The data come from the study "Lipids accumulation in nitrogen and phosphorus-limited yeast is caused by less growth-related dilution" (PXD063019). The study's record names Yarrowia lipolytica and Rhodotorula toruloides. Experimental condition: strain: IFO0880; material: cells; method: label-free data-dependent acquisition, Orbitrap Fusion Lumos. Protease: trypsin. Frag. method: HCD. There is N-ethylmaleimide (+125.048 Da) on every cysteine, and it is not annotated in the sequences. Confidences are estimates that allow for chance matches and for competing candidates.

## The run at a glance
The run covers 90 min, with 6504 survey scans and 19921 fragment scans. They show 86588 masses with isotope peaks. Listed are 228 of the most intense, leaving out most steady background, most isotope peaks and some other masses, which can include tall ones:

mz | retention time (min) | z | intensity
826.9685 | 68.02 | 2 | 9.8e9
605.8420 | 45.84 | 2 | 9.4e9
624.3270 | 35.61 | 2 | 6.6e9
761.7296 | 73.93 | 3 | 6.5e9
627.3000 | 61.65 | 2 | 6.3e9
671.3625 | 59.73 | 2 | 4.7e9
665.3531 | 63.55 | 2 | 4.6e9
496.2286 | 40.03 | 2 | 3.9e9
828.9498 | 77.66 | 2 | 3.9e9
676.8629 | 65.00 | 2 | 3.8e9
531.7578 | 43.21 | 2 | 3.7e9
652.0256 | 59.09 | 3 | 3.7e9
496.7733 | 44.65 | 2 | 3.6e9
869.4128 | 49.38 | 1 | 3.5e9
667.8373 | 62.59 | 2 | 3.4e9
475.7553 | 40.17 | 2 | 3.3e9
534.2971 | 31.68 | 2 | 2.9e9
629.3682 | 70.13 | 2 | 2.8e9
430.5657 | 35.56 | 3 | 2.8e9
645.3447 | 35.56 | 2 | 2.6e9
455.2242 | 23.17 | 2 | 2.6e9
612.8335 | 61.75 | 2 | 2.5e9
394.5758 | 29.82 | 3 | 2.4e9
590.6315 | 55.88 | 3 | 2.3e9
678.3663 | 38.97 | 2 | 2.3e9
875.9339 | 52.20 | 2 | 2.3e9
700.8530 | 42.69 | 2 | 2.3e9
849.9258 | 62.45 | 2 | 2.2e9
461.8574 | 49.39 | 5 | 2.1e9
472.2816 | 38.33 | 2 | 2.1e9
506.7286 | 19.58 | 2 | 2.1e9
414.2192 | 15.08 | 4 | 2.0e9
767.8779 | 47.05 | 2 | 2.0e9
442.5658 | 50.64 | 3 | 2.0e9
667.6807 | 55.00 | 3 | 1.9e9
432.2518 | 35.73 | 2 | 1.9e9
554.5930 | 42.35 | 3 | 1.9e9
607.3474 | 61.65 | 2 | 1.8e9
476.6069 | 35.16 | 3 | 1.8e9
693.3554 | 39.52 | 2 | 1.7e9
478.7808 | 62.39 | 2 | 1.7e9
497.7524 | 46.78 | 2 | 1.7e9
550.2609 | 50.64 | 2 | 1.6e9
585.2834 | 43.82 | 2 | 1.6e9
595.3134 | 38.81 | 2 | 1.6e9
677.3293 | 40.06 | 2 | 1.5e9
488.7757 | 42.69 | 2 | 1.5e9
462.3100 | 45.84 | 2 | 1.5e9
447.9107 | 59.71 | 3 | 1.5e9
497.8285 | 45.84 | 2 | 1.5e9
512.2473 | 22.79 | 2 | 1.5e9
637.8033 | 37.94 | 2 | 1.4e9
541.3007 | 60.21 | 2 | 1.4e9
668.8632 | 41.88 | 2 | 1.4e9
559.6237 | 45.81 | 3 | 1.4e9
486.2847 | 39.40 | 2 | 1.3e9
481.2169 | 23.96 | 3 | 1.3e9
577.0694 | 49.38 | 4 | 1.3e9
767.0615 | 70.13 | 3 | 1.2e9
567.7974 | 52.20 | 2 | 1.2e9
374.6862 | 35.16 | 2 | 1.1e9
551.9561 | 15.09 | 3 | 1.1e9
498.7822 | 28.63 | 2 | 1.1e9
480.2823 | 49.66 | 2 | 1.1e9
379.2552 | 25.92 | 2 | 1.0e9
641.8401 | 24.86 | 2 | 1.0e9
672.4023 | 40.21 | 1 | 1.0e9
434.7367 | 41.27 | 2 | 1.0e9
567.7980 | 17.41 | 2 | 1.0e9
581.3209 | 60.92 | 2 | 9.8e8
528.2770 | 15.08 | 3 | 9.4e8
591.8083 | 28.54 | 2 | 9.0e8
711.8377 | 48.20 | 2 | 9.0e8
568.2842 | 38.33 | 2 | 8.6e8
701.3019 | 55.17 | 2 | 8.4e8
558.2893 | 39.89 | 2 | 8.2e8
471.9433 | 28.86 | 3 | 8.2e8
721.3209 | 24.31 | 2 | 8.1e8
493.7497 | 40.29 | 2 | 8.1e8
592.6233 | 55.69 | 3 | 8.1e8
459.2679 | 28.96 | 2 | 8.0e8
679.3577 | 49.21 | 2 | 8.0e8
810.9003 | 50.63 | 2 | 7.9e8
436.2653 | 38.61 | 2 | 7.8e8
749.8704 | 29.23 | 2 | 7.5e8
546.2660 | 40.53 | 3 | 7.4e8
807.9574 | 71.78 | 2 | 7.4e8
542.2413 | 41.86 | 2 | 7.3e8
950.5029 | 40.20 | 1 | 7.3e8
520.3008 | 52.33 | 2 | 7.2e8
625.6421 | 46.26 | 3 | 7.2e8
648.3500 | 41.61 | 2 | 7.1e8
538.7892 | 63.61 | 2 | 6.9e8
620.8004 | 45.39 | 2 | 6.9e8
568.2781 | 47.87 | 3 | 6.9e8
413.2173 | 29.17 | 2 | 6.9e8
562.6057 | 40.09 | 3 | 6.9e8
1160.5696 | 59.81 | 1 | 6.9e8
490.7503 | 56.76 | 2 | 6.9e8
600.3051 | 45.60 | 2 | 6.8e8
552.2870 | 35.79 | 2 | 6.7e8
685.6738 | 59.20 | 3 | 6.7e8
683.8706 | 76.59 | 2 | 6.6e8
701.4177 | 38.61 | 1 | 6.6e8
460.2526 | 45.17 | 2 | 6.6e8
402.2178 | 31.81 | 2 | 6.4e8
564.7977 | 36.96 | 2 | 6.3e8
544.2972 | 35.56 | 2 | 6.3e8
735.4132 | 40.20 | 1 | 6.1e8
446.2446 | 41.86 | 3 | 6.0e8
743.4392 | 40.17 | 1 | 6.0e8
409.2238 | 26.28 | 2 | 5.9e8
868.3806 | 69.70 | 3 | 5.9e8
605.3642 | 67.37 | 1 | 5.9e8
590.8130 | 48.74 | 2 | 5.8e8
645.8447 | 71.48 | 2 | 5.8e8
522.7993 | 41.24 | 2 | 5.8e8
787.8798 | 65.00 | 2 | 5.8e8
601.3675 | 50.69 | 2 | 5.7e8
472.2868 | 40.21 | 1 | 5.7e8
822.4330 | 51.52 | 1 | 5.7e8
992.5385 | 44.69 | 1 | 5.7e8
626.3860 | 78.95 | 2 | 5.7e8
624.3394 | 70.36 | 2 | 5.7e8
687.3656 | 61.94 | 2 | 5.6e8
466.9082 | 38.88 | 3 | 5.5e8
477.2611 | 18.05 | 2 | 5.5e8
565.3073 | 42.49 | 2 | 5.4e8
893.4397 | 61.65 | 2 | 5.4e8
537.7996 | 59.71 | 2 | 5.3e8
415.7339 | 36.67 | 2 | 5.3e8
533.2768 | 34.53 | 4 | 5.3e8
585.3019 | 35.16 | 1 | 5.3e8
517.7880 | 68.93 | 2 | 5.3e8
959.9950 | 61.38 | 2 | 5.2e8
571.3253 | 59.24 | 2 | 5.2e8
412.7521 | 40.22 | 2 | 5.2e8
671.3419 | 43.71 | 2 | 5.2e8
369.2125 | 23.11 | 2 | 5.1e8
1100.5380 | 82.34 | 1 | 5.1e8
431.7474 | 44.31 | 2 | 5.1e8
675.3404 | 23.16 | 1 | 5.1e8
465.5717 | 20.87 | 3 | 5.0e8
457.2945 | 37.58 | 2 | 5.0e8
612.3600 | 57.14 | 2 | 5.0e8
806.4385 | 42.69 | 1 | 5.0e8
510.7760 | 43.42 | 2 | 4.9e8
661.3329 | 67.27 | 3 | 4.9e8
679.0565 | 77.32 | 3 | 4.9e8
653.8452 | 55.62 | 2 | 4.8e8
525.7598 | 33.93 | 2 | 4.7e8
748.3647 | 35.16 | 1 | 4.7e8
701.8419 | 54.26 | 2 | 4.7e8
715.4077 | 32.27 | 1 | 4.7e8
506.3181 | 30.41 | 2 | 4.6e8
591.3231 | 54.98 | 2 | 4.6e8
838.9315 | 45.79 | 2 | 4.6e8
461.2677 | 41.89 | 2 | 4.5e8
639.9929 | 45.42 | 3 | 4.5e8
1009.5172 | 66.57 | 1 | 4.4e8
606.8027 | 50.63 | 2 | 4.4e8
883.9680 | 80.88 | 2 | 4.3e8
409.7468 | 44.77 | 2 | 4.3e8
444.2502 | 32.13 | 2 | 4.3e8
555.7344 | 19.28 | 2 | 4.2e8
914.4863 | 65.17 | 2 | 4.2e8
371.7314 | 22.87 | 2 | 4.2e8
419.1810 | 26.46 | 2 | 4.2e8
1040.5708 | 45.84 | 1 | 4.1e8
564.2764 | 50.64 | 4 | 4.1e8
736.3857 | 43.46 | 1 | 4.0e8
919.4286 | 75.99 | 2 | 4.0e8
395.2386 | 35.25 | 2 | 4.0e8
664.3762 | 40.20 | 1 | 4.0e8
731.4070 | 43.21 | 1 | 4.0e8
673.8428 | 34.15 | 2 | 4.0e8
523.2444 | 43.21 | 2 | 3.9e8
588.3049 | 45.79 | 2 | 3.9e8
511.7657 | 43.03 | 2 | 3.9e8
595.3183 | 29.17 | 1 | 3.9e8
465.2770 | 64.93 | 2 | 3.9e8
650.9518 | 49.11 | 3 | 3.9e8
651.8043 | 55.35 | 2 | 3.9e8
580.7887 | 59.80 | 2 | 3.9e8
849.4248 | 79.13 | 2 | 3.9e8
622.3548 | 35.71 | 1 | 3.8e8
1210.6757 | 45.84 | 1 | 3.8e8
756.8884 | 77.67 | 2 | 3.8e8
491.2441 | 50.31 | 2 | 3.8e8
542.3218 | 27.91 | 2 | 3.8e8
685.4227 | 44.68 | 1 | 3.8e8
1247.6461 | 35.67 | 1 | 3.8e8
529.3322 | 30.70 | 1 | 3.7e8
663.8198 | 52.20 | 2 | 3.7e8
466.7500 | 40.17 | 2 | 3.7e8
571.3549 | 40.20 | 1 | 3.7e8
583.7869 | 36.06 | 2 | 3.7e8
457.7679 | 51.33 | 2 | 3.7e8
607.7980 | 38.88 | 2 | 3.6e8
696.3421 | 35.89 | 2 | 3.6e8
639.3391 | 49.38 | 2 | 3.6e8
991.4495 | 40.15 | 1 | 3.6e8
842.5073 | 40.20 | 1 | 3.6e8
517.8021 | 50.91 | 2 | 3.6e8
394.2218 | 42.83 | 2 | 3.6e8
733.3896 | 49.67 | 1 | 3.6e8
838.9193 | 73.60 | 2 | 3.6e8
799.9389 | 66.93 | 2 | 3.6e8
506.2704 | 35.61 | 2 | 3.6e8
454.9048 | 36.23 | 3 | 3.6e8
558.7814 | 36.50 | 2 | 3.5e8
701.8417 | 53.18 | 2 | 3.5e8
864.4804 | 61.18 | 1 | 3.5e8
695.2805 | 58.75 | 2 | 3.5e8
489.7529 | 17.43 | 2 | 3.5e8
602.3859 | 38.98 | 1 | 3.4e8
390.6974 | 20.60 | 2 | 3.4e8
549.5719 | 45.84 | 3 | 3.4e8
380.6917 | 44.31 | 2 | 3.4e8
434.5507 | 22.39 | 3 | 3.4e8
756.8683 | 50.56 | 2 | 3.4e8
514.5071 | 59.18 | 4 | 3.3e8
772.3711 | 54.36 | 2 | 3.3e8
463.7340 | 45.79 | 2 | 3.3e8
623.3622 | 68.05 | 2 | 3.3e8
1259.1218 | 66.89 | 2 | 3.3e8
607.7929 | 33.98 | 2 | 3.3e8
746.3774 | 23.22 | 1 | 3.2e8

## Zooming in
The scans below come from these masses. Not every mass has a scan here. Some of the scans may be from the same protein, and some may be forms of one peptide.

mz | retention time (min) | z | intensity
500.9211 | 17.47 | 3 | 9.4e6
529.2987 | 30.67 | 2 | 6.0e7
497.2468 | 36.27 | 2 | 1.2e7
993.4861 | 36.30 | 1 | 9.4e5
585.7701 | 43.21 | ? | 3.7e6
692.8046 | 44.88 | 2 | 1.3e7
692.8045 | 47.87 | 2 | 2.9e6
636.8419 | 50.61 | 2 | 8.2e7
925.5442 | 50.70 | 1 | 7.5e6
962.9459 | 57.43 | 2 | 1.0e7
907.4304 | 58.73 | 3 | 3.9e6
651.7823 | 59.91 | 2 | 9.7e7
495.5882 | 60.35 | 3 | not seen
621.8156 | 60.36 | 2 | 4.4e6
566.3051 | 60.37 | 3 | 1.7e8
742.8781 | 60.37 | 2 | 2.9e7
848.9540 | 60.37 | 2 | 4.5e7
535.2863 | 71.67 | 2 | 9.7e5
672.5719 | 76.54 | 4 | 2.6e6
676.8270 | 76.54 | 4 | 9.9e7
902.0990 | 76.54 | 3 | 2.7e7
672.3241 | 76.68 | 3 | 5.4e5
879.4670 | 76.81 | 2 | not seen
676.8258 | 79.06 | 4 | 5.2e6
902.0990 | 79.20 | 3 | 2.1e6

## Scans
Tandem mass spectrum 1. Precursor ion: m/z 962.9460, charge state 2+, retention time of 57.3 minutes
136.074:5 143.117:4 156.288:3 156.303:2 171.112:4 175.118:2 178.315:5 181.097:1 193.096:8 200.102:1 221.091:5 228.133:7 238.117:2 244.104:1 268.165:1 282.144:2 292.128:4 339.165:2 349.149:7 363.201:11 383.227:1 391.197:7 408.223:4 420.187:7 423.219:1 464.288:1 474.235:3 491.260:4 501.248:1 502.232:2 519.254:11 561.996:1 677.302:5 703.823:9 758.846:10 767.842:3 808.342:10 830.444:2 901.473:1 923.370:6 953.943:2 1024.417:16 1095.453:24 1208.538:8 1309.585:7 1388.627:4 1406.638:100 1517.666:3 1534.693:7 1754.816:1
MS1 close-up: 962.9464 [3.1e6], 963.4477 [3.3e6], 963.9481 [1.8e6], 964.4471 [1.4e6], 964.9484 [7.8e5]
Match: AVGYQPTLATDMGGMQER, 0.99
From: ATP synthase subunit beta (RHTO0S_15e02234g, A0A061BL56)
Fragment annotation: 1406.64 (y13); 1095.45 (y10); 1024.42 (y9); 519.25 (b5); 363.20 (a4); 808.34 (y7); 758.85 (y14-H2O 2+); 703.82 (y13 2+); 1208.54 (y11); 193.10 (internal GY-CO); 349.15 (internal GYQ); 391.20 (b4); 1309.59 (y12); 1534.69 (y14); 228.13 (b3); 923.37 (y8); 221.09 (internal GY); 677.30 (y6); 136.07 (Y immonium); 292.13 (internal YQ); 171.11 (b2); 1388.63 (y13-H2O); 143.12 (a2); 491.26 (a5); 1517.67 (y14-NH3); 953.94 (parent-H2O 2+); 830.44 (b8); 175.12 (y1); 502.23 (b5-NH3); 901.47 (b9); 501.25 (b5-H2O); 383.23 (internal PTLA)

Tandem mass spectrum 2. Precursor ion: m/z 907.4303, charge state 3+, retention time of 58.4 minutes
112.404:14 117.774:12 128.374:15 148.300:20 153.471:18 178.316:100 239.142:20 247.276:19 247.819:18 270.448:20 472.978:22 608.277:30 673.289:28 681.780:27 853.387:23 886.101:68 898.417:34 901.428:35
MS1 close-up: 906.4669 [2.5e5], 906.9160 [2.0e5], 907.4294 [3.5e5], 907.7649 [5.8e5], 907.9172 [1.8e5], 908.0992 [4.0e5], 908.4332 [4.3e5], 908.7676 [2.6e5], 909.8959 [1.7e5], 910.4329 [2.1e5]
Match: TREGNDLYHEM(+15.99)IETGVIQLENDK, 0.60
From: ATP synthase subunit beta (RHTO0S_15e02234g, A0A061BL56), if the peptide is right
Fragment annotation: 886.10 (parent-CH4SO 3+); 901.43 (parent-H2O 3+); 608.28 (b10 2+); 673.29 (b6); 681.78 (b11 2+); 853.39 (b14 2+)

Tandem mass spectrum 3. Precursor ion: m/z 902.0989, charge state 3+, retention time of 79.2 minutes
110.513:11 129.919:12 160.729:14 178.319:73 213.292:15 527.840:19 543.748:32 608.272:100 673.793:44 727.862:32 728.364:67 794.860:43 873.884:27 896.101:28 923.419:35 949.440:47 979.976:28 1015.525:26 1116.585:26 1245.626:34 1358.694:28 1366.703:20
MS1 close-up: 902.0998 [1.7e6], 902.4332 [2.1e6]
Match: TREGNDLYHEMIETGVIQLENDK, 0.90
From: ATP synthase subunit beta (RHTO0S_15e02234g, A0A061BL56)
Fragment annotation: 608.27 (b10 2+); 728.36 (y6-H2O); 949.44 (b8); 673.79 (b11 2+); 794.86 (b13 2+); 923.42 (b16 2+); 1245.63 (y11); 543.75 (b9 2+); 1358.69 (y12); 896.10 (parent-H2O 3+); 979.98 (b17 2+); 873.88 (b15 2+); 1015.53 (y9); 1116.59 (y10)

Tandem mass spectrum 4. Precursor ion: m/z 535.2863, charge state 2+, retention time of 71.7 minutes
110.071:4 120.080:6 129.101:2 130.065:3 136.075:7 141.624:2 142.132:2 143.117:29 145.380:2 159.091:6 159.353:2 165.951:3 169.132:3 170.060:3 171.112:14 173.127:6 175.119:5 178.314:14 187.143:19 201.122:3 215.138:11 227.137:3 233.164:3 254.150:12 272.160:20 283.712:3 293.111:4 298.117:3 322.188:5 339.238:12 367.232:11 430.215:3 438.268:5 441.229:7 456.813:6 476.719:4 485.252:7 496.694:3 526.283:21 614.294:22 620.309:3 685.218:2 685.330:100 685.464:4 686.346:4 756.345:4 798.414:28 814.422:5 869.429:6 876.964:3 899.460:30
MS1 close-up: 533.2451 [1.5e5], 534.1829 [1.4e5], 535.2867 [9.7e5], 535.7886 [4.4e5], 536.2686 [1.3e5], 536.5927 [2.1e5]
Match: GLTIAEYFR, 0.98
From: ATP synthase subunit beta (RHTO0S_15e02234g, A0A061BL56)
Fragment annotation: 685.33 (y5); 899.46 (y7); 143.12 (a2); 798.41 (y6); 614.29 (y4); 526.28 (parent-H2O 2+); 272.16 (b3); 187.14 (internal LT-CO); 171.11 (b2); 254.15 (b3-H2O); 367.23 (b4-H2O); 215.14 (internal LT); 136.08 (Y immonium); 441.23 (y7-H2O 2+); 485.25 (y3); 120.08 (F immonium); 438.27 (b5-H2O); 322.19 (y2); 175.12 (y1); 293.11 (internal EY)

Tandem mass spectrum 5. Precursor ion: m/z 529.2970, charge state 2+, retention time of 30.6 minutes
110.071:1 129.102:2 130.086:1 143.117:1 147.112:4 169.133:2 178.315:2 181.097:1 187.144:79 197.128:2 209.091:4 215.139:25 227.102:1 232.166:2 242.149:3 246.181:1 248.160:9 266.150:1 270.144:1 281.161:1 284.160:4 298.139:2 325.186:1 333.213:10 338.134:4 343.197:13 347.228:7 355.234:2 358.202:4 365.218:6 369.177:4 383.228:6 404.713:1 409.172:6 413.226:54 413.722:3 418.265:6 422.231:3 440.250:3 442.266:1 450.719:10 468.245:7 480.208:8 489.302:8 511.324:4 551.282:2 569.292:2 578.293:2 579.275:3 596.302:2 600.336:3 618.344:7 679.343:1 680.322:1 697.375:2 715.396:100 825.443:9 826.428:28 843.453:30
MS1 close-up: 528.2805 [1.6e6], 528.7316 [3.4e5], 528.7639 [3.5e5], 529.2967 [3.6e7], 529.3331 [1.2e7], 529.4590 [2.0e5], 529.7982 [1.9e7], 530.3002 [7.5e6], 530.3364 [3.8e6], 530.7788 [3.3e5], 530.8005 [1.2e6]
Match: TIQPEAAVTK, 0.99
From: Lon protease homolog, mitochondrial (FGENESH: predicted gene_1.188, A0A0K3C6Q9)
Fragment annotation: 715.40 (y7); 187.14 (a2); 413.23 (y8-H2O 2+); 843.45 (y8); 826.43 (y8-NH3); 215.14 (b2); 343.20 (b3); 825.44 (y8-H2O); 248.16 (y2); 489.30 (y5); 347.23 (y3); 468.25 (internal IQPE); 618.34 (y6); 418.27 (y4); 209.09 (internal PE-H2O); 369.18 (internal PEAA); 147.11 (y1); 358.20 (y7 2+); 413.72 (y8-NH3 2+); 422.23 (y8 2+); 242.15 (internal IQ); 600.34 (y6-H2O); 440.25 (b4); 569.29 (b5); 197.13 (b2-H2O); 298.14 (internal PEA); 551.28 (b5-H2O); 129.10 (y1-H2O); 325.19 (b3-H2O); 227.10 (internal PE); 130.09 (y1-NH3)

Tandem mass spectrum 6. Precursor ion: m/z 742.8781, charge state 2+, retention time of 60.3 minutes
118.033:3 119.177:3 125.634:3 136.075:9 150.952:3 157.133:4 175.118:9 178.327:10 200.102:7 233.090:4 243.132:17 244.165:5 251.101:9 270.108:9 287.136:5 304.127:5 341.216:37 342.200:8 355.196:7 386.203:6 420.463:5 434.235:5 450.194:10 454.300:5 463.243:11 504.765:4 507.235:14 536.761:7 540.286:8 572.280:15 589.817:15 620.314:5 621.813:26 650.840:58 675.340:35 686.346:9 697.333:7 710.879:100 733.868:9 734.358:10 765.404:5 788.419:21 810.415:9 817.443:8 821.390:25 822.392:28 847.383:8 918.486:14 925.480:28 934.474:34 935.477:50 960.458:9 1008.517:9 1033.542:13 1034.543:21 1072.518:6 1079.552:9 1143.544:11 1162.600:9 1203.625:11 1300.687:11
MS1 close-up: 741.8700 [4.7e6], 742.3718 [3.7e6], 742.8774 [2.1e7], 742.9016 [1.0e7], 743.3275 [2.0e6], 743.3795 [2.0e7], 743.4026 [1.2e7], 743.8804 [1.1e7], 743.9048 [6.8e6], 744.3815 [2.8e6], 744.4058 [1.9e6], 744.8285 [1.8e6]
Match: LEVAM(+15.99)HLGENTVR, 0.99
From: ATP synthase subunit beta (RHTO0S_15e02234g, A0A061BL56)
Fragment annotation: 710.88 (parent-CH4SO 2+); 675.34 (y6); 925.48 (y8); 621.81 (y11 2+); 788.42 (y7); 243.13 (b2); 589.82 (y11-CH4SO 2+); 572.28 (y10 2+); 463.24 (y8 2+); 1143.54 (y10); 734.36 (parent-NH3 2+); 175.12 (y1); 1079.55 (y10-CH4SO); 733.87 (parent-H2O 2+); 810.42 (b7); 1008.52 (y9-CH4SO); 342.20 (b3); 697.33 (b6); 536.76 (y9 2+); 386.20 (y7-NH3 2+); 1072.52 (y9); 504.77 (y9-CH4SO 2+)

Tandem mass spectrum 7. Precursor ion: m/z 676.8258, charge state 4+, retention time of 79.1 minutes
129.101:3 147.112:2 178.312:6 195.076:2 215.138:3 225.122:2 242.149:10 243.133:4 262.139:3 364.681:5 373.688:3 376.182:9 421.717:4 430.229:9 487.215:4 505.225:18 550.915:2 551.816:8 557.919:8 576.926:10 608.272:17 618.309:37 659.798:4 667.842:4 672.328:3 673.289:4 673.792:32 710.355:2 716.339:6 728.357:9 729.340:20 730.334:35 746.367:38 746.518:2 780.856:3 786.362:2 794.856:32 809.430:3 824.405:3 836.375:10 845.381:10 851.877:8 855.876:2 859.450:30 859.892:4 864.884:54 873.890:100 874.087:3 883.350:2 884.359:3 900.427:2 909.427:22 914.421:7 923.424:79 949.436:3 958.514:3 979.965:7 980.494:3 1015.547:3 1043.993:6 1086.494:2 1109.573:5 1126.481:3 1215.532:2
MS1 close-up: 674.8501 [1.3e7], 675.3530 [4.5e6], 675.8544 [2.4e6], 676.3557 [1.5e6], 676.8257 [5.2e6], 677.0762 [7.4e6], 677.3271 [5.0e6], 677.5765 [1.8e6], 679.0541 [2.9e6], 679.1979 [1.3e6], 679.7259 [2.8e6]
The same neutral mass as scan 3, at another charge and at about the same time. Recurring here: scan 3's b8, b10 2+, b11 2+, b13 2+, b15 2+, b16 2+, b17 2+ and y9.
Match: TREGNDLYHEMIETGVIQLENDK, 0.99
From: ATP synthase subunit beta (RHTO0S_15e02234g, A0A061BL56)
Fragment annotation: 873.89 (b15 2+); 923.42 (b16 2+); 864.88 (b15-H2O 2+); 746.37 (y6); 618.31 (y5); 730.33 (b12 2+); 794.86 (b13 2+); 673.79 (b11 2+); 859.45 (y7); 729.34 (y6-NH3); 505.23 (y4); 608.27 (b10 2+); 242.15 (internal IQ); 836.38 (b14-H2O 2+); 845.38 (b14 2+); 430.23 (y7 2+); 728.36 (y6-H2O); 376.18 (y3); 979.97 (b17 2+); 914.42 (b16-H2O 2+); 1043.99 (b18 2+); 364.68 (y6-H2O 2+); 673.29 (b6); 487.22 (y4-H2O); 243.13 (internal IE); 421.72 (y7-NH3 2+); 949.44 (b8); 373.69 (y6 2+); 958.51 (y8); 129.10 (y1-H2O); 1015.55 (y9); 672.33 (parent-H2O 4+); 215.14 (internal IE-CO); 262.14 (y2); 1086.49 (b9); 1215.53 (b10); 225.12 (internal IE-H2O); 147.11 (y1)

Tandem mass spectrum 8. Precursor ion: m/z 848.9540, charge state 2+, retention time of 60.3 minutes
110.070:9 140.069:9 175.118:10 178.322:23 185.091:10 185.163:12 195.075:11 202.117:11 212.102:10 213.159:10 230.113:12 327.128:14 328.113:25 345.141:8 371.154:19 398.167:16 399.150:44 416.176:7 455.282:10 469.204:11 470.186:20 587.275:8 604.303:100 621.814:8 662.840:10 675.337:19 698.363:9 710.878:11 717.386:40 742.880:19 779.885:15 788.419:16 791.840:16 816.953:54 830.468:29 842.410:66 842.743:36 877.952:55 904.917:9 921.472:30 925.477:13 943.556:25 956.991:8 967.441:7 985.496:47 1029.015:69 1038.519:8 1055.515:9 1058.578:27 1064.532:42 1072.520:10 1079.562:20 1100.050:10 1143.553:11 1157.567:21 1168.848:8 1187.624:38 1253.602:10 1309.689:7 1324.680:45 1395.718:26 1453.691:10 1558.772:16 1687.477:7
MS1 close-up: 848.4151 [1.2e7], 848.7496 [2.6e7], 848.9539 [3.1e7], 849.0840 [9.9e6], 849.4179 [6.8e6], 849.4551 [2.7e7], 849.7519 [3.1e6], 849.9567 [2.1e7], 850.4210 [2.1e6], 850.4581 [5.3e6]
Relative to scan 6, this peptide measures about 212.15 Da heavier. The two peak together, so the shorter may have broken off the longer in the ion source. Recurring here: that scan's y1, y6, y7, y8, y9, y10 and y11 2+. Shifted by that mass: that scan's b2 to 455.28 (b4 here).
Match: LVLEVAM(+15.99)HLGENTVR, 0.90
From: ATP synthase subunit beta (RHTO0S_15e02234g, A0A061BL56)
Fragment annotation: 816.95 (parent-CH4SO 2+); 742.88 (y13 2+); 675.34 (y6); 788.42 (y7); 925.48 (y8); 185.16 (a2); 1143.55 (y10); 710.88 (y13-CH4SO 2+); 175.12 (y1); 455.28 (b4); 1072.52 (y9); 213.16 (b2); 110.07 (H immonium); 621.81 (y11 2+)

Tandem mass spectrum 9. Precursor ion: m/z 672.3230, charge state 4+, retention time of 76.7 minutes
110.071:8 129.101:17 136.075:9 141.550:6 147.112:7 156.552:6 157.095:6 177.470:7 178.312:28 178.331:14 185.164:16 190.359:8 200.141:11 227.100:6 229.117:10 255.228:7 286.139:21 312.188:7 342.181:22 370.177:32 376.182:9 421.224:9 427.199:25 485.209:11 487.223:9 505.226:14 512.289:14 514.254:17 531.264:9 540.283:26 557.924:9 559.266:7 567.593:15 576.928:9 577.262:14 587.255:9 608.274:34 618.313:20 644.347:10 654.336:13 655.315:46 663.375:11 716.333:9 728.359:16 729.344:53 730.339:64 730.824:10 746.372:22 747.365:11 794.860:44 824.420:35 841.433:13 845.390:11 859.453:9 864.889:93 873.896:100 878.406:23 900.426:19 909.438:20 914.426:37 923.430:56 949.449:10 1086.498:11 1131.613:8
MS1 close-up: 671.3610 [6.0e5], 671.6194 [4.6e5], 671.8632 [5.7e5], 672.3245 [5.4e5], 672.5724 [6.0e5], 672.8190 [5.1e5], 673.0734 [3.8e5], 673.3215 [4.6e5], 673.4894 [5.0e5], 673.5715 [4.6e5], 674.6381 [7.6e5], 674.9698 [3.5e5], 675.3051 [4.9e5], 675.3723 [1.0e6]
Match: no confident match

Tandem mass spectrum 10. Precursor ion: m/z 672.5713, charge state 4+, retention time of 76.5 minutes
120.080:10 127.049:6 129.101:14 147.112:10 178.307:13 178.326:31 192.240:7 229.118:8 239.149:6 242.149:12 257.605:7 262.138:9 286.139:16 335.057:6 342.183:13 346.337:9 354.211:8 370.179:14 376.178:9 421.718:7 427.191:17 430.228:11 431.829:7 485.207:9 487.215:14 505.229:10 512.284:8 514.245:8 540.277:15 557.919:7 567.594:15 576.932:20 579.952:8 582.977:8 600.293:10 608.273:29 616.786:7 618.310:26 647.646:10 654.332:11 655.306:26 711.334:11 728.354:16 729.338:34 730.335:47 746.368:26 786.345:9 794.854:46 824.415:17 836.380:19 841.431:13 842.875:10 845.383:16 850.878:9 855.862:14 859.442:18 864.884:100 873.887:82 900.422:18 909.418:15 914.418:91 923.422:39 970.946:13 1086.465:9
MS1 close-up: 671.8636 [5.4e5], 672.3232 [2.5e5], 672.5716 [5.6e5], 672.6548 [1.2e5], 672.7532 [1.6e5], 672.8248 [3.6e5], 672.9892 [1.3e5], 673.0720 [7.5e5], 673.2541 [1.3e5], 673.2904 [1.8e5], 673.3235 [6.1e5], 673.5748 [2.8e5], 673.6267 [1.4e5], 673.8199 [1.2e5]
Match: unassigned

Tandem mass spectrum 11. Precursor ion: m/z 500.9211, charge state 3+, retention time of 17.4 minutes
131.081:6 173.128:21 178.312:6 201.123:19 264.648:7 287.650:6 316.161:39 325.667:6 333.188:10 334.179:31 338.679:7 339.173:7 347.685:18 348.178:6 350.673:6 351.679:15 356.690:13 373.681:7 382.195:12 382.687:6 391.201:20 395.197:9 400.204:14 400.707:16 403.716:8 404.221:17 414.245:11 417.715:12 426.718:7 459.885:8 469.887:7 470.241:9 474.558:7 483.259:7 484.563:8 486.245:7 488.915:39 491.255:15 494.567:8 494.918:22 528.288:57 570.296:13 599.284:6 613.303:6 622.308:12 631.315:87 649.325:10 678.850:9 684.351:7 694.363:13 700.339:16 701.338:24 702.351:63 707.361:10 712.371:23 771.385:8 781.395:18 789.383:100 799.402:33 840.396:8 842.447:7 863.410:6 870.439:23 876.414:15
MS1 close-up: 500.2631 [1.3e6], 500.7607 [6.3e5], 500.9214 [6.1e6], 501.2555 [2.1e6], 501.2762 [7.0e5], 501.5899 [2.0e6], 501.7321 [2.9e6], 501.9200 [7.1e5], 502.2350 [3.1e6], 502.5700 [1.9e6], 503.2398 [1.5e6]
Match: SGLRNPSSAGT(-18.01)SAGTR, 0.85
From: Lon protease homolog, mitochondrial (FGENESH: predicted gene_1.188, A0A0K3C6Q9)
Fragment annotation: 789.38 (y9); 631.32 (y7); 702.35 (y8); 528.29 (b5); 316.16 (y7 2+); 799.40 (b8); 712.37 (b7); 870.44 (b9); 494.92 (parent-H2O 3+); 391.20 (b8-H2O 2+); 781.40 (b8-H2O); 347.69 (b7-H2O 2+); 404.22 (y4); 491.26 (y5); 351.68 (y8 2+); 876.41 (y10); 400.20 (b8 2+); 356.69 (b7 2+); 694.36 (b7-H2O); 622.31 (y13 2+); 414.25 (b4); 333.19 (y3); 707.36 (y15 2+); 678.85 (y14 2+); 395.20 (y9 2+); 264.65 (b5 2+); 842.45 (a9); 426.72 (b9-H2O 2+); 287.65 (y6 2+); 348.18 (b7-NH3 2+); 613.30 (b14 2+)

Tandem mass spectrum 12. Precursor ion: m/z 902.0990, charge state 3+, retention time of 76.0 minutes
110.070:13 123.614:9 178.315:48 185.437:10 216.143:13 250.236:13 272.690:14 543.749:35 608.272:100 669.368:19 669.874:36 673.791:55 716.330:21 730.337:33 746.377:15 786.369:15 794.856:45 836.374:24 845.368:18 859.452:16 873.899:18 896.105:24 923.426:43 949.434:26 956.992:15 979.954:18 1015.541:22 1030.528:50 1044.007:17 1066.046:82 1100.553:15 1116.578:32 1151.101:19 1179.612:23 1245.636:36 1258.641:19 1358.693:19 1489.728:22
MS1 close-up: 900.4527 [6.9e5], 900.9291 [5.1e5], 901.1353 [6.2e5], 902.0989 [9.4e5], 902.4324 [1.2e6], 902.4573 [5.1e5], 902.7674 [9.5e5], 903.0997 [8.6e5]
Same precursor as scan 3, but 3 min earlier. Recurring here: that scan's b13 2+, b15 2+, b16 2+, b17 2+, y9, y10, y11 and y12.
Match: TREGNDLYHEMIETGVIQLENDK, 0.99
From: ATP synthase subunit beta (RHTO0S_15e02234g, A0A061BL56)
Fragment annotation: 608.27 (b10 2+); 673.79 (b11 2+); 794.86 (b13 2+); 923.43 (b16 2+); 1245.64 (y11); 543.75 (b9 2+); 730.34 (b12 2+); 1116.58 (y10); 949.43 (b8); 896.11 (parent-H2O 3+); 836.37 (b14-H2O 2+); 1489.73 (y13); 1015.54 (y9); 1358.69 (y12); 873.90 (b15 2+); 979.95 (b17 2+); 845.37 (b14 2+); 1044.01 (b18 2+); 859.45 (y7); 786.37 (b7); 746.38 (y6); 1100.55 (b19 2+); 110.07 (H immonium)

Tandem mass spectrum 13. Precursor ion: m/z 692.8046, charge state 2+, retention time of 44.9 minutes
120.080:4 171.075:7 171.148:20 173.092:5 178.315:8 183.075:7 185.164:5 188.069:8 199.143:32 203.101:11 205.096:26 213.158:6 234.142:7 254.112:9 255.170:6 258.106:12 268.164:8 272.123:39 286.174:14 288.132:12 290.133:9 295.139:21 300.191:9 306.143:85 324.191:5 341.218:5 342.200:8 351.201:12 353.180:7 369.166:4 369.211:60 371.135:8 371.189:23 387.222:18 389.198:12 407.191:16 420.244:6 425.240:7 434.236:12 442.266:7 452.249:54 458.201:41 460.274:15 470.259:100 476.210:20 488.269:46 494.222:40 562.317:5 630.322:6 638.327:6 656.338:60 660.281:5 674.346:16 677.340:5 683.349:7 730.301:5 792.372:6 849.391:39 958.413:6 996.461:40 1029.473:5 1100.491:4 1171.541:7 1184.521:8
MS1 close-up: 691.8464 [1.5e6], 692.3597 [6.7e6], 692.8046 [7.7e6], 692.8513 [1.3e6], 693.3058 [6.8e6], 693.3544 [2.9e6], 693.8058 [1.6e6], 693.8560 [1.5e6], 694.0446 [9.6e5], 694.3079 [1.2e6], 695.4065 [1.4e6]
Match: EAGMFGDDAASVSK, 0.90
From: Chromatin structure-remodeling complex subunit RSC8 (Rt10032_c11g4528, A0A511KJF5)
Fragment annotation: 996.46 (y10); 849.39 (y9); 258.11 (b3); 1184.52 (y12); 371.14 (b4-H2O); 234.14 (y2); 183.08 (b2-H2O); 792.37 (y8); 420.24 (y4); 173.09 (a2); 562.32 (y6); 677.34 (y7); 120.08 (F immonium)

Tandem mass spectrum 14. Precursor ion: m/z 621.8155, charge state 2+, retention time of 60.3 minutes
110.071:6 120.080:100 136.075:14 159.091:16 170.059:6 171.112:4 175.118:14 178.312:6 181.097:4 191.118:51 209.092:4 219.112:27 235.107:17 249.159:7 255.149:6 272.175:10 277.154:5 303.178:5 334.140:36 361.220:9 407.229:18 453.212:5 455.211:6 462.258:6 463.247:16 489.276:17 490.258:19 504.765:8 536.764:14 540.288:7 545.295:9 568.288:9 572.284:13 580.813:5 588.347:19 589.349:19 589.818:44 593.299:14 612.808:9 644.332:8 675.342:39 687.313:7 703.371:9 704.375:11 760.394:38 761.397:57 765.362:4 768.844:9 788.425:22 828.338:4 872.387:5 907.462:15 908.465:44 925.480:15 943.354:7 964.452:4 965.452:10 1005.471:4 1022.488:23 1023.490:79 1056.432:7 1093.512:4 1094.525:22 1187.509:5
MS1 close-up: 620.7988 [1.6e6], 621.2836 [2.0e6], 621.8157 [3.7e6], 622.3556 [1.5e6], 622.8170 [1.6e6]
Relative to scan 6, the neutral mass is about 242.13 Da lighter. The two peak together, so the shorter may have broken off the longer in the ion source. The peaks in common include scan 6's y1, y6, y7, y8, y8 2+, y9 2+ and y10 2+. Shifted by that mass: scan 6's b6 to 455.21 (b4 here), b7 to 568.29 (b5 here).
Match: VAM(+15.99)HLGENTVR, 0.99
From: ATP synthase subunit beta (RHTO0S_15e02234g, A0A061BL56)
Fragment annotation: 908.47 (y8-NH3); 589.82 (parent-CH4SO 2+); 675.34 (y6); 788.43 (y7); 489.28 (y4); 463.25 (y8 2+); 925.48 (y8); 907.46 (y8-H2O); 536.76 (y9 2+); 175.12 (y1); 572.28 (y10 2+); 612.81 (parent-H2O 2+); 568.29 (b5); 504.77 (y9-CH4SO 2+); 110.07 (H immonium); 455.21 (b4); 171.11 (b2)

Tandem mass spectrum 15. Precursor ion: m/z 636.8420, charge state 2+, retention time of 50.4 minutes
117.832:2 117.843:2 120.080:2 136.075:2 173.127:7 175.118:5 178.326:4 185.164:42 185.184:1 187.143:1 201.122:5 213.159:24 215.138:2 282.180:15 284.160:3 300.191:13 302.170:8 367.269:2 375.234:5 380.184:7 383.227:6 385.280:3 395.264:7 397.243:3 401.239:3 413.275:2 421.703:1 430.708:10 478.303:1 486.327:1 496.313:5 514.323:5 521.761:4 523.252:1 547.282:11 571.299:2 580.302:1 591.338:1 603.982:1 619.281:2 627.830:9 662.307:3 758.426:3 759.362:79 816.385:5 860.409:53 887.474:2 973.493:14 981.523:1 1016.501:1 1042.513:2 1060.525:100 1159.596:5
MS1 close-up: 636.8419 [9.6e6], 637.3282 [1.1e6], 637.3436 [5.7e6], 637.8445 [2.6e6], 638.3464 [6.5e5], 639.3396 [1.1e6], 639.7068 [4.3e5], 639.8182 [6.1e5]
Match: IVSITPDGDSIR, 0.99
From: Riboflavin synthase (FGENESH: predicted gene_2.512, A0A0K3CA01)
Fragment annotation: 1060.53 (y10); 759.36 (y7); 860.41 (y8); 185.16 (a2); 213.16 (b2); 282.18 (b3-H2O); 973.49 (y9); 300.19 (b3); 547.28 (y5); 430.71 (y8 2+); 302.17 (internal SIT); 395.26 (b4-H2O); 380.18 (y7 2+); 173.13 (internal SI-CO); 375.23 (y3); 175.12 (y1); 1159.60 (y11); 514.32 (b5); 201.12 (internal SI); 496.31 (b5-H2O); 521.76 (y10-H2O 2+); 385.28 (a4); 401.24 (internal VSIT); 662.31 (y6); 284.16 (internal SIT-H2O); 1042.51 (y10-H2O); 215.14 (internal IT); 571.30 (y11-H2O 2+); 413.28 (b4); 187.14 (internal IT-CO); 486.33 (a5); 580.30 (y11 2+); 421.70 (y8-H2O 2+)

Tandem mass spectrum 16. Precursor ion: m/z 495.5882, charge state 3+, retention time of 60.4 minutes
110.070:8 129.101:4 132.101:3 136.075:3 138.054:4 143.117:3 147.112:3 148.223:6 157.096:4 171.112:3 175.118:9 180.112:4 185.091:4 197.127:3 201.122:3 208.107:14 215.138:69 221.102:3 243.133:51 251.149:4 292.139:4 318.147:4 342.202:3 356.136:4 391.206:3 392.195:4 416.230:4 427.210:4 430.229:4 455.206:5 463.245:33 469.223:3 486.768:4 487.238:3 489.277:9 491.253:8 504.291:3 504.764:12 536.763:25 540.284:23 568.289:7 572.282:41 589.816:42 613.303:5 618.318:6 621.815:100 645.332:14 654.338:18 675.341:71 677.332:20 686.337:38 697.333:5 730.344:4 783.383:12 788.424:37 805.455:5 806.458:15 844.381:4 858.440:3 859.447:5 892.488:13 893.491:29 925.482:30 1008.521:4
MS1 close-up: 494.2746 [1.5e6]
The same neutral mass as scan 6, at another charge and at about the same time. Recurring here: scan 6's y1, y6, y7, y8, y8 2+, y9 2+, y10 2+ and y11 2+.
Match: LEVAM(+15.99)HLGENTVR, 0.99
From: ATP synthase subunit beta (RHTO0S_15e02234g, A0A061BL56)
Fragment annotation: 621.82 (y11 2+); 675.34 (y6); 215.14 (a2); 243.13 (b2); 589.82 (y11-CH4SO 2+); 572.28 (y10 2+); 686.34 (y12 2+); 788.42 (y7); 463.25 (y8 2+); 925.48 (y8); 536.76 (y9 2+); 540.28 (y10-CH4SO 2+); 677.33 (y12-H2O 2+); 654.34 (y12-CH4SO 2+); 504.76 (y9-CH4SO 2+); 489.28 (y4); 175.12 (y1); 110.07 (H immonium); 618.32 (y5); 455.21 (internal VAM(+15.99)H); 613.30 (y11-NH3 2+); 697.33 (b6); 318.15 (internal VAM(+15.99)); 1008.52 (y9-CH4SO); 251.15 (internal HL); 356.14 (internal AM(+15.99)H); 171.11 (internal VA); 469.22 (internal AM(+15.99)HL); 201.12 (internal TV); 342.20 (b3); 143.12 (internal VA-CO)

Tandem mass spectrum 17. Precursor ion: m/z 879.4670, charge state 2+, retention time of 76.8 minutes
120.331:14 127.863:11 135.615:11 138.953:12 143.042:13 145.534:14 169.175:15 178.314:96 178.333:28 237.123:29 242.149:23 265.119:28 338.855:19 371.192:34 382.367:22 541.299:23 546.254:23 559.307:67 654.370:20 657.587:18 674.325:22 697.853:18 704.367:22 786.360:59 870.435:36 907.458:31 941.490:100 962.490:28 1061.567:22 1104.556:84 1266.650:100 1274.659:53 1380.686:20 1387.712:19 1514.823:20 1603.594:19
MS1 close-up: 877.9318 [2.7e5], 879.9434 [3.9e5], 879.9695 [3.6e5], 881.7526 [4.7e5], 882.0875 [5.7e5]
Match: GIAELGIYPAVDPLDSK, 0.99
From: ATP synthase subunit beta (RHTO0S_15e02234g, A0A061BL56)
Fragment annotation: 941.49 (y9); 1104.56 (y10); 559.31 (y5); 1274.66 (y12); 371.19 (b4); 541.30 (b6); 242.15 (b3); 674.33 (y6)

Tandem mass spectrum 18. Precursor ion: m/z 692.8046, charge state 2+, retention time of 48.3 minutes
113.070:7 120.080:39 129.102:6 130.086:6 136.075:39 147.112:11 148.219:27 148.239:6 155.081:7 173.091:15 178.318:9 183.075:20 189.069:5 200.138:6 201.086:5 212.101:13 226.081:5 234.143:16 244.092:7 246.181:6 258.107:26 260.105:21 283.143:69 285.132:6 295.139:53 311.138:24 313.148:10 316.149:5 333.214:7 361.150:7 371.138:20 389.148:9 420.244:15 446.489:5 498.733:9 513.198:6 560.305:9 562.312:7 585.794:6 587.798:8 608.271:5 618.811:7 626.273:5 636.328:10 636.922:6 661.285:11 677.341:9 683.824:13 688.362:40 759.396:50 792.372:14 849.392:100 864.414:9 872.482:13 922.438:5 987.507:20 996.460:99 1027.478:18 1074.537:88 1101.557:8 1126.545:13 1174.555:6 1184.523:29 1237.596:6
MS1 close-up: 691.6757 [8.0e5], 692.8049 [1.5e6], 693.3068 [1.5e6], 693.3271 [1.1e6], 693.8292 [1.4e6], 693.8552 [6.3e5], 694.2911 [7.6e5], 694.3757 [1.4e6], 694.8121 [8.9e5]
Same precursor as scan 13, but 3 min later. The peaks in common include that scan's y2, y4, y6, y7, y8, y9, y10 and y12.
Match: EAGMFGDDAASVSK, 0.99
From: Chromatin structure-remodeling complex subunit RSC8 (Rt10032_c11g4528, A0A511KJF5)
Fragment annotation: 849.39 (y9); 996.46 (y10); 120.08 (F immonium); 1184.52 (y12); 258.11 (b3); 260.11 (internal AGM); 183.08 (b2-H2O); 371.14 (b4-H2O); 234.14 (y2); 173.09 (a2); 420.24 (y4); 792.37 (y8); 147.11 (y1); 498.73 (y10 2+); 389.15 (b4); 677.34 (y7); 562.31 (y6); 333.21 (y3); 361.15 (a4); 129.10 (y1-H2O); 130.09 (y1-NH3); 201.09 (b2)

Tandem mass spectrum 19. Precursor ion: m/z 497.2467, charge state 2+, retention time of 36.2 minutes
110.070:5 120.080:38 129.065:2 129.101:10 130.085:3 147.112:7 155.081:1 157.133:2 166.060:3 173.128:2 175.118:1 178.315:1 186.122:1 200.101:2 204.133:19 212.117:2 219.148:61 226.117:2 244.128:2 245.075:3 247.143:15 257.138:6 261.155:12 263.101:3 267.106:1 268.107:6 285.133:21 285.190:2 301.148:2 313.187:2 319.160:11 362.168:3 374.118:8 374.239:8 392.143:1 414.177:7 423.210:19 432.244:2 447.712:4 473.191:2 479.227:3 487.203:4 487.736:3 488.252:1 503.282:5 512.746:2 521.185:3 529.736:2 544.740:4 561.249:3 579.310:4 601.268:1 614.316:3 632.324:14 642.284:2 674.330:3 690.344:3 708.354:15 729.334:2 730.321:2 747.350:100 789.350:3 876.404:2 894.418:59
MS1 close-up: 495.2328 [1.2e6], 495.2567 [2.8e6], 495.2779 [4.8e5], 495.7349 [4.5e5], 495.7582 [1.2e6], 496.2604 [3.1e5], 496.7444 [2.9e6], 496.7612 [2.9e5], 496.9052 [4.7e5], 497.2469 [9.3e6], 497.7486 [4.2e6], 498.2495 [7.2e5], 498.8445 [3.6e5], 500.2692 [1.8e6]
Match: VFDEELNK, 0.99
From: Lon protease homolog, mitochondrial (FGENESH: predicted gene_1.188, A0A0K3C6Q9)
Fragment annotation: 747.35 (y6); 219.15 (a2); 894.42 (y7); 120.08 (F immonium); 247.14 (b2); 632.32 (y5); 261.16 (y2); 129.10 (y1-H2O); 374.12 (internal DEE); 374.24 (y3); 147.11 (y1); 503.28 (y4); 487.20 (internal DEEL); 447.71 (y7 2+); 245.08 (internal DE); 263.10 (internal FD); 130.09 (y1-NH3); 362.17 (b3); 521.19 (internal FDEE); 614.32 (y5-H2O); 244.13 (y2-NH3); 729.33 (y6-H2O); 730.32 (y6-NH3); 876.40 (y7-H2O); 392.14 (internal FDE)
Probably mixed in: FHEFIDGK (2+, m/z 496.74): 204.13 (y2); 285.13 (b2); 319.16 (y3); 414.18 (b3); 432.24 (y4); 579.31 (y5); 674.33 (b5); 708.35 (y6); 789.35 (b6)

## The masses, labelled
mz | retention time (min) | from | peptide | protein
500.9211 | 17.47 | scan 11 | SGLRNPSSAGT(-18.01)SAGTR | Lon protease homolog, mitochondrial (A0A0K3C6Q9)
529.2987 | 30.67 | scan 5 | TIQPEAAVTK | Lon protease homolog, mitochondrial (A0A0K3C6Q9)
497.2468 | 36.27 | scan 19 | VFDEELNK | Lon protease homolog, mitochondrial (A0A0K3C6Q9)
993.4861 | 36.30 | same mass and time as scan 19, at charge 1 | VFDEELNK | Lon protease homolog, mitochondrial (A0A0K3C6Q9)
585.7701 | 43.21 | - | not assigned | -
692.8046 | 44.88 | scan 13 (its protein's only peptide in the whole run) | EAGMFGDDAASVSK | Chromatin structure-remodeling complex subunit RSC8 (A0A511KJF5) (rests on one peptide)
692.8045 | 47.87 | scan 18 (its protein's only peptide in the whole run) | EAGMFGDDAASVSK | Chromatin structure-remodeling complex subunit RSC8 (A0A511KJF5) (rests on one peptide)
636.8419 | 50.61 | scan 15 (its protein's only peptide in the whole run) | IVSITPDGDSIR | Riboflavin synthase (A0A0K3CA01) (rests on one peptide)
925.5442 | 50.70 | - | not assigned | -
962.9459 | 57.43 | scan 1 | AVGYQPTLATDMGGMQER | ATP synthase subunit beta (A0A061BL56)
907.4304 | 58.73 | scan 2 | TREGNDLYHEM(+15.99)IETGVIQLENDK (uncertain) | ATP synthase subunit beta (A0A061BL56), if the peptide is right
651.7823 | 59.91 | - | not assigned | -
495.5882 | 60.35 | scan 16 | LEVAM(+15.99)HLGENTVR | ATP synthase subunit beta (A0A061BL56)
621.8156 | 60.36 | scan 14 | VAM(+15.99)HLGENTVR | ATP synthase subunit beta (A0A061BL56)
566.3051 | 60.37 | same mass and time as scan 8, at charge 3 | LVLEVAM(+15.99)HLGENTVR | ATP synthase subunit beta (A0A061BL56)
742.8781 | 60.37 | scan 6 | LEVAM(+15.99)HLGENTVR | ATP synthase subunit beta (A0A061BL56)
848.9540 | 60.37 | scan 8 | LVLEVAM(+15.99)HLGENTVR | ATP synthase subunit beta (A0A061BL56)
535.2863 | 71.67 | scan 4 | GLTIAEYFR | ATP synthase subunit beta (A0A061BL56)
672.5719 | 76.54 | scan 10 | not assigned | -
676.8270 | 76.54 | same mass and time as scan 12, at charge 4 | TREGNDLYHEMIETGVIQLENDK | ATP synthase subunit beta (A0A061BL56)
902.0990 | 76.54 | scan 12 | TREGNDLYHEMIETGVIQLENDK | ATP synthase subunit beta (A0A061BL56)
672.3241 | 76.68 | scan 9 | not assigned | -
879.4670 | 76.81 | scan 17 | GIAELGIYPAVDPLDSK | ATP synthase subunit beta (A0A061BL56)
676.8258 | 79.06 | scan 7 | TREGNDLYHEMIETGVIQLENDK | ATP synthase subunit beta (A0A061BL56)
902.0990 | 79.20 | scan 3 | TREGNDLYHEMIETGVIQLENDK | ATP synthase subunit beta (A0A061BL56)

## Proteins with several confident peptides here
- Scans 1, 3, 4, 6, 7, 8, 12, 14, 16 and 17: 7 peptides of ATP synthase subunit beta (RHTO0S_15e02234g, A0A061BL56). These scans cover residues 103-117, 248-270, 294-302, 336-353 and 396-412 of its 539 residues. Scan 2 may belong here too.
- Scans 5, 11 and 19: 3 peptides of Lon protease homolog, mitochondrial (FGENESH: predicted gene_1.188, A0A0K3C6Q9). These scans cover residues 133-148, 604-611 and 910-919 of its 1226 residues.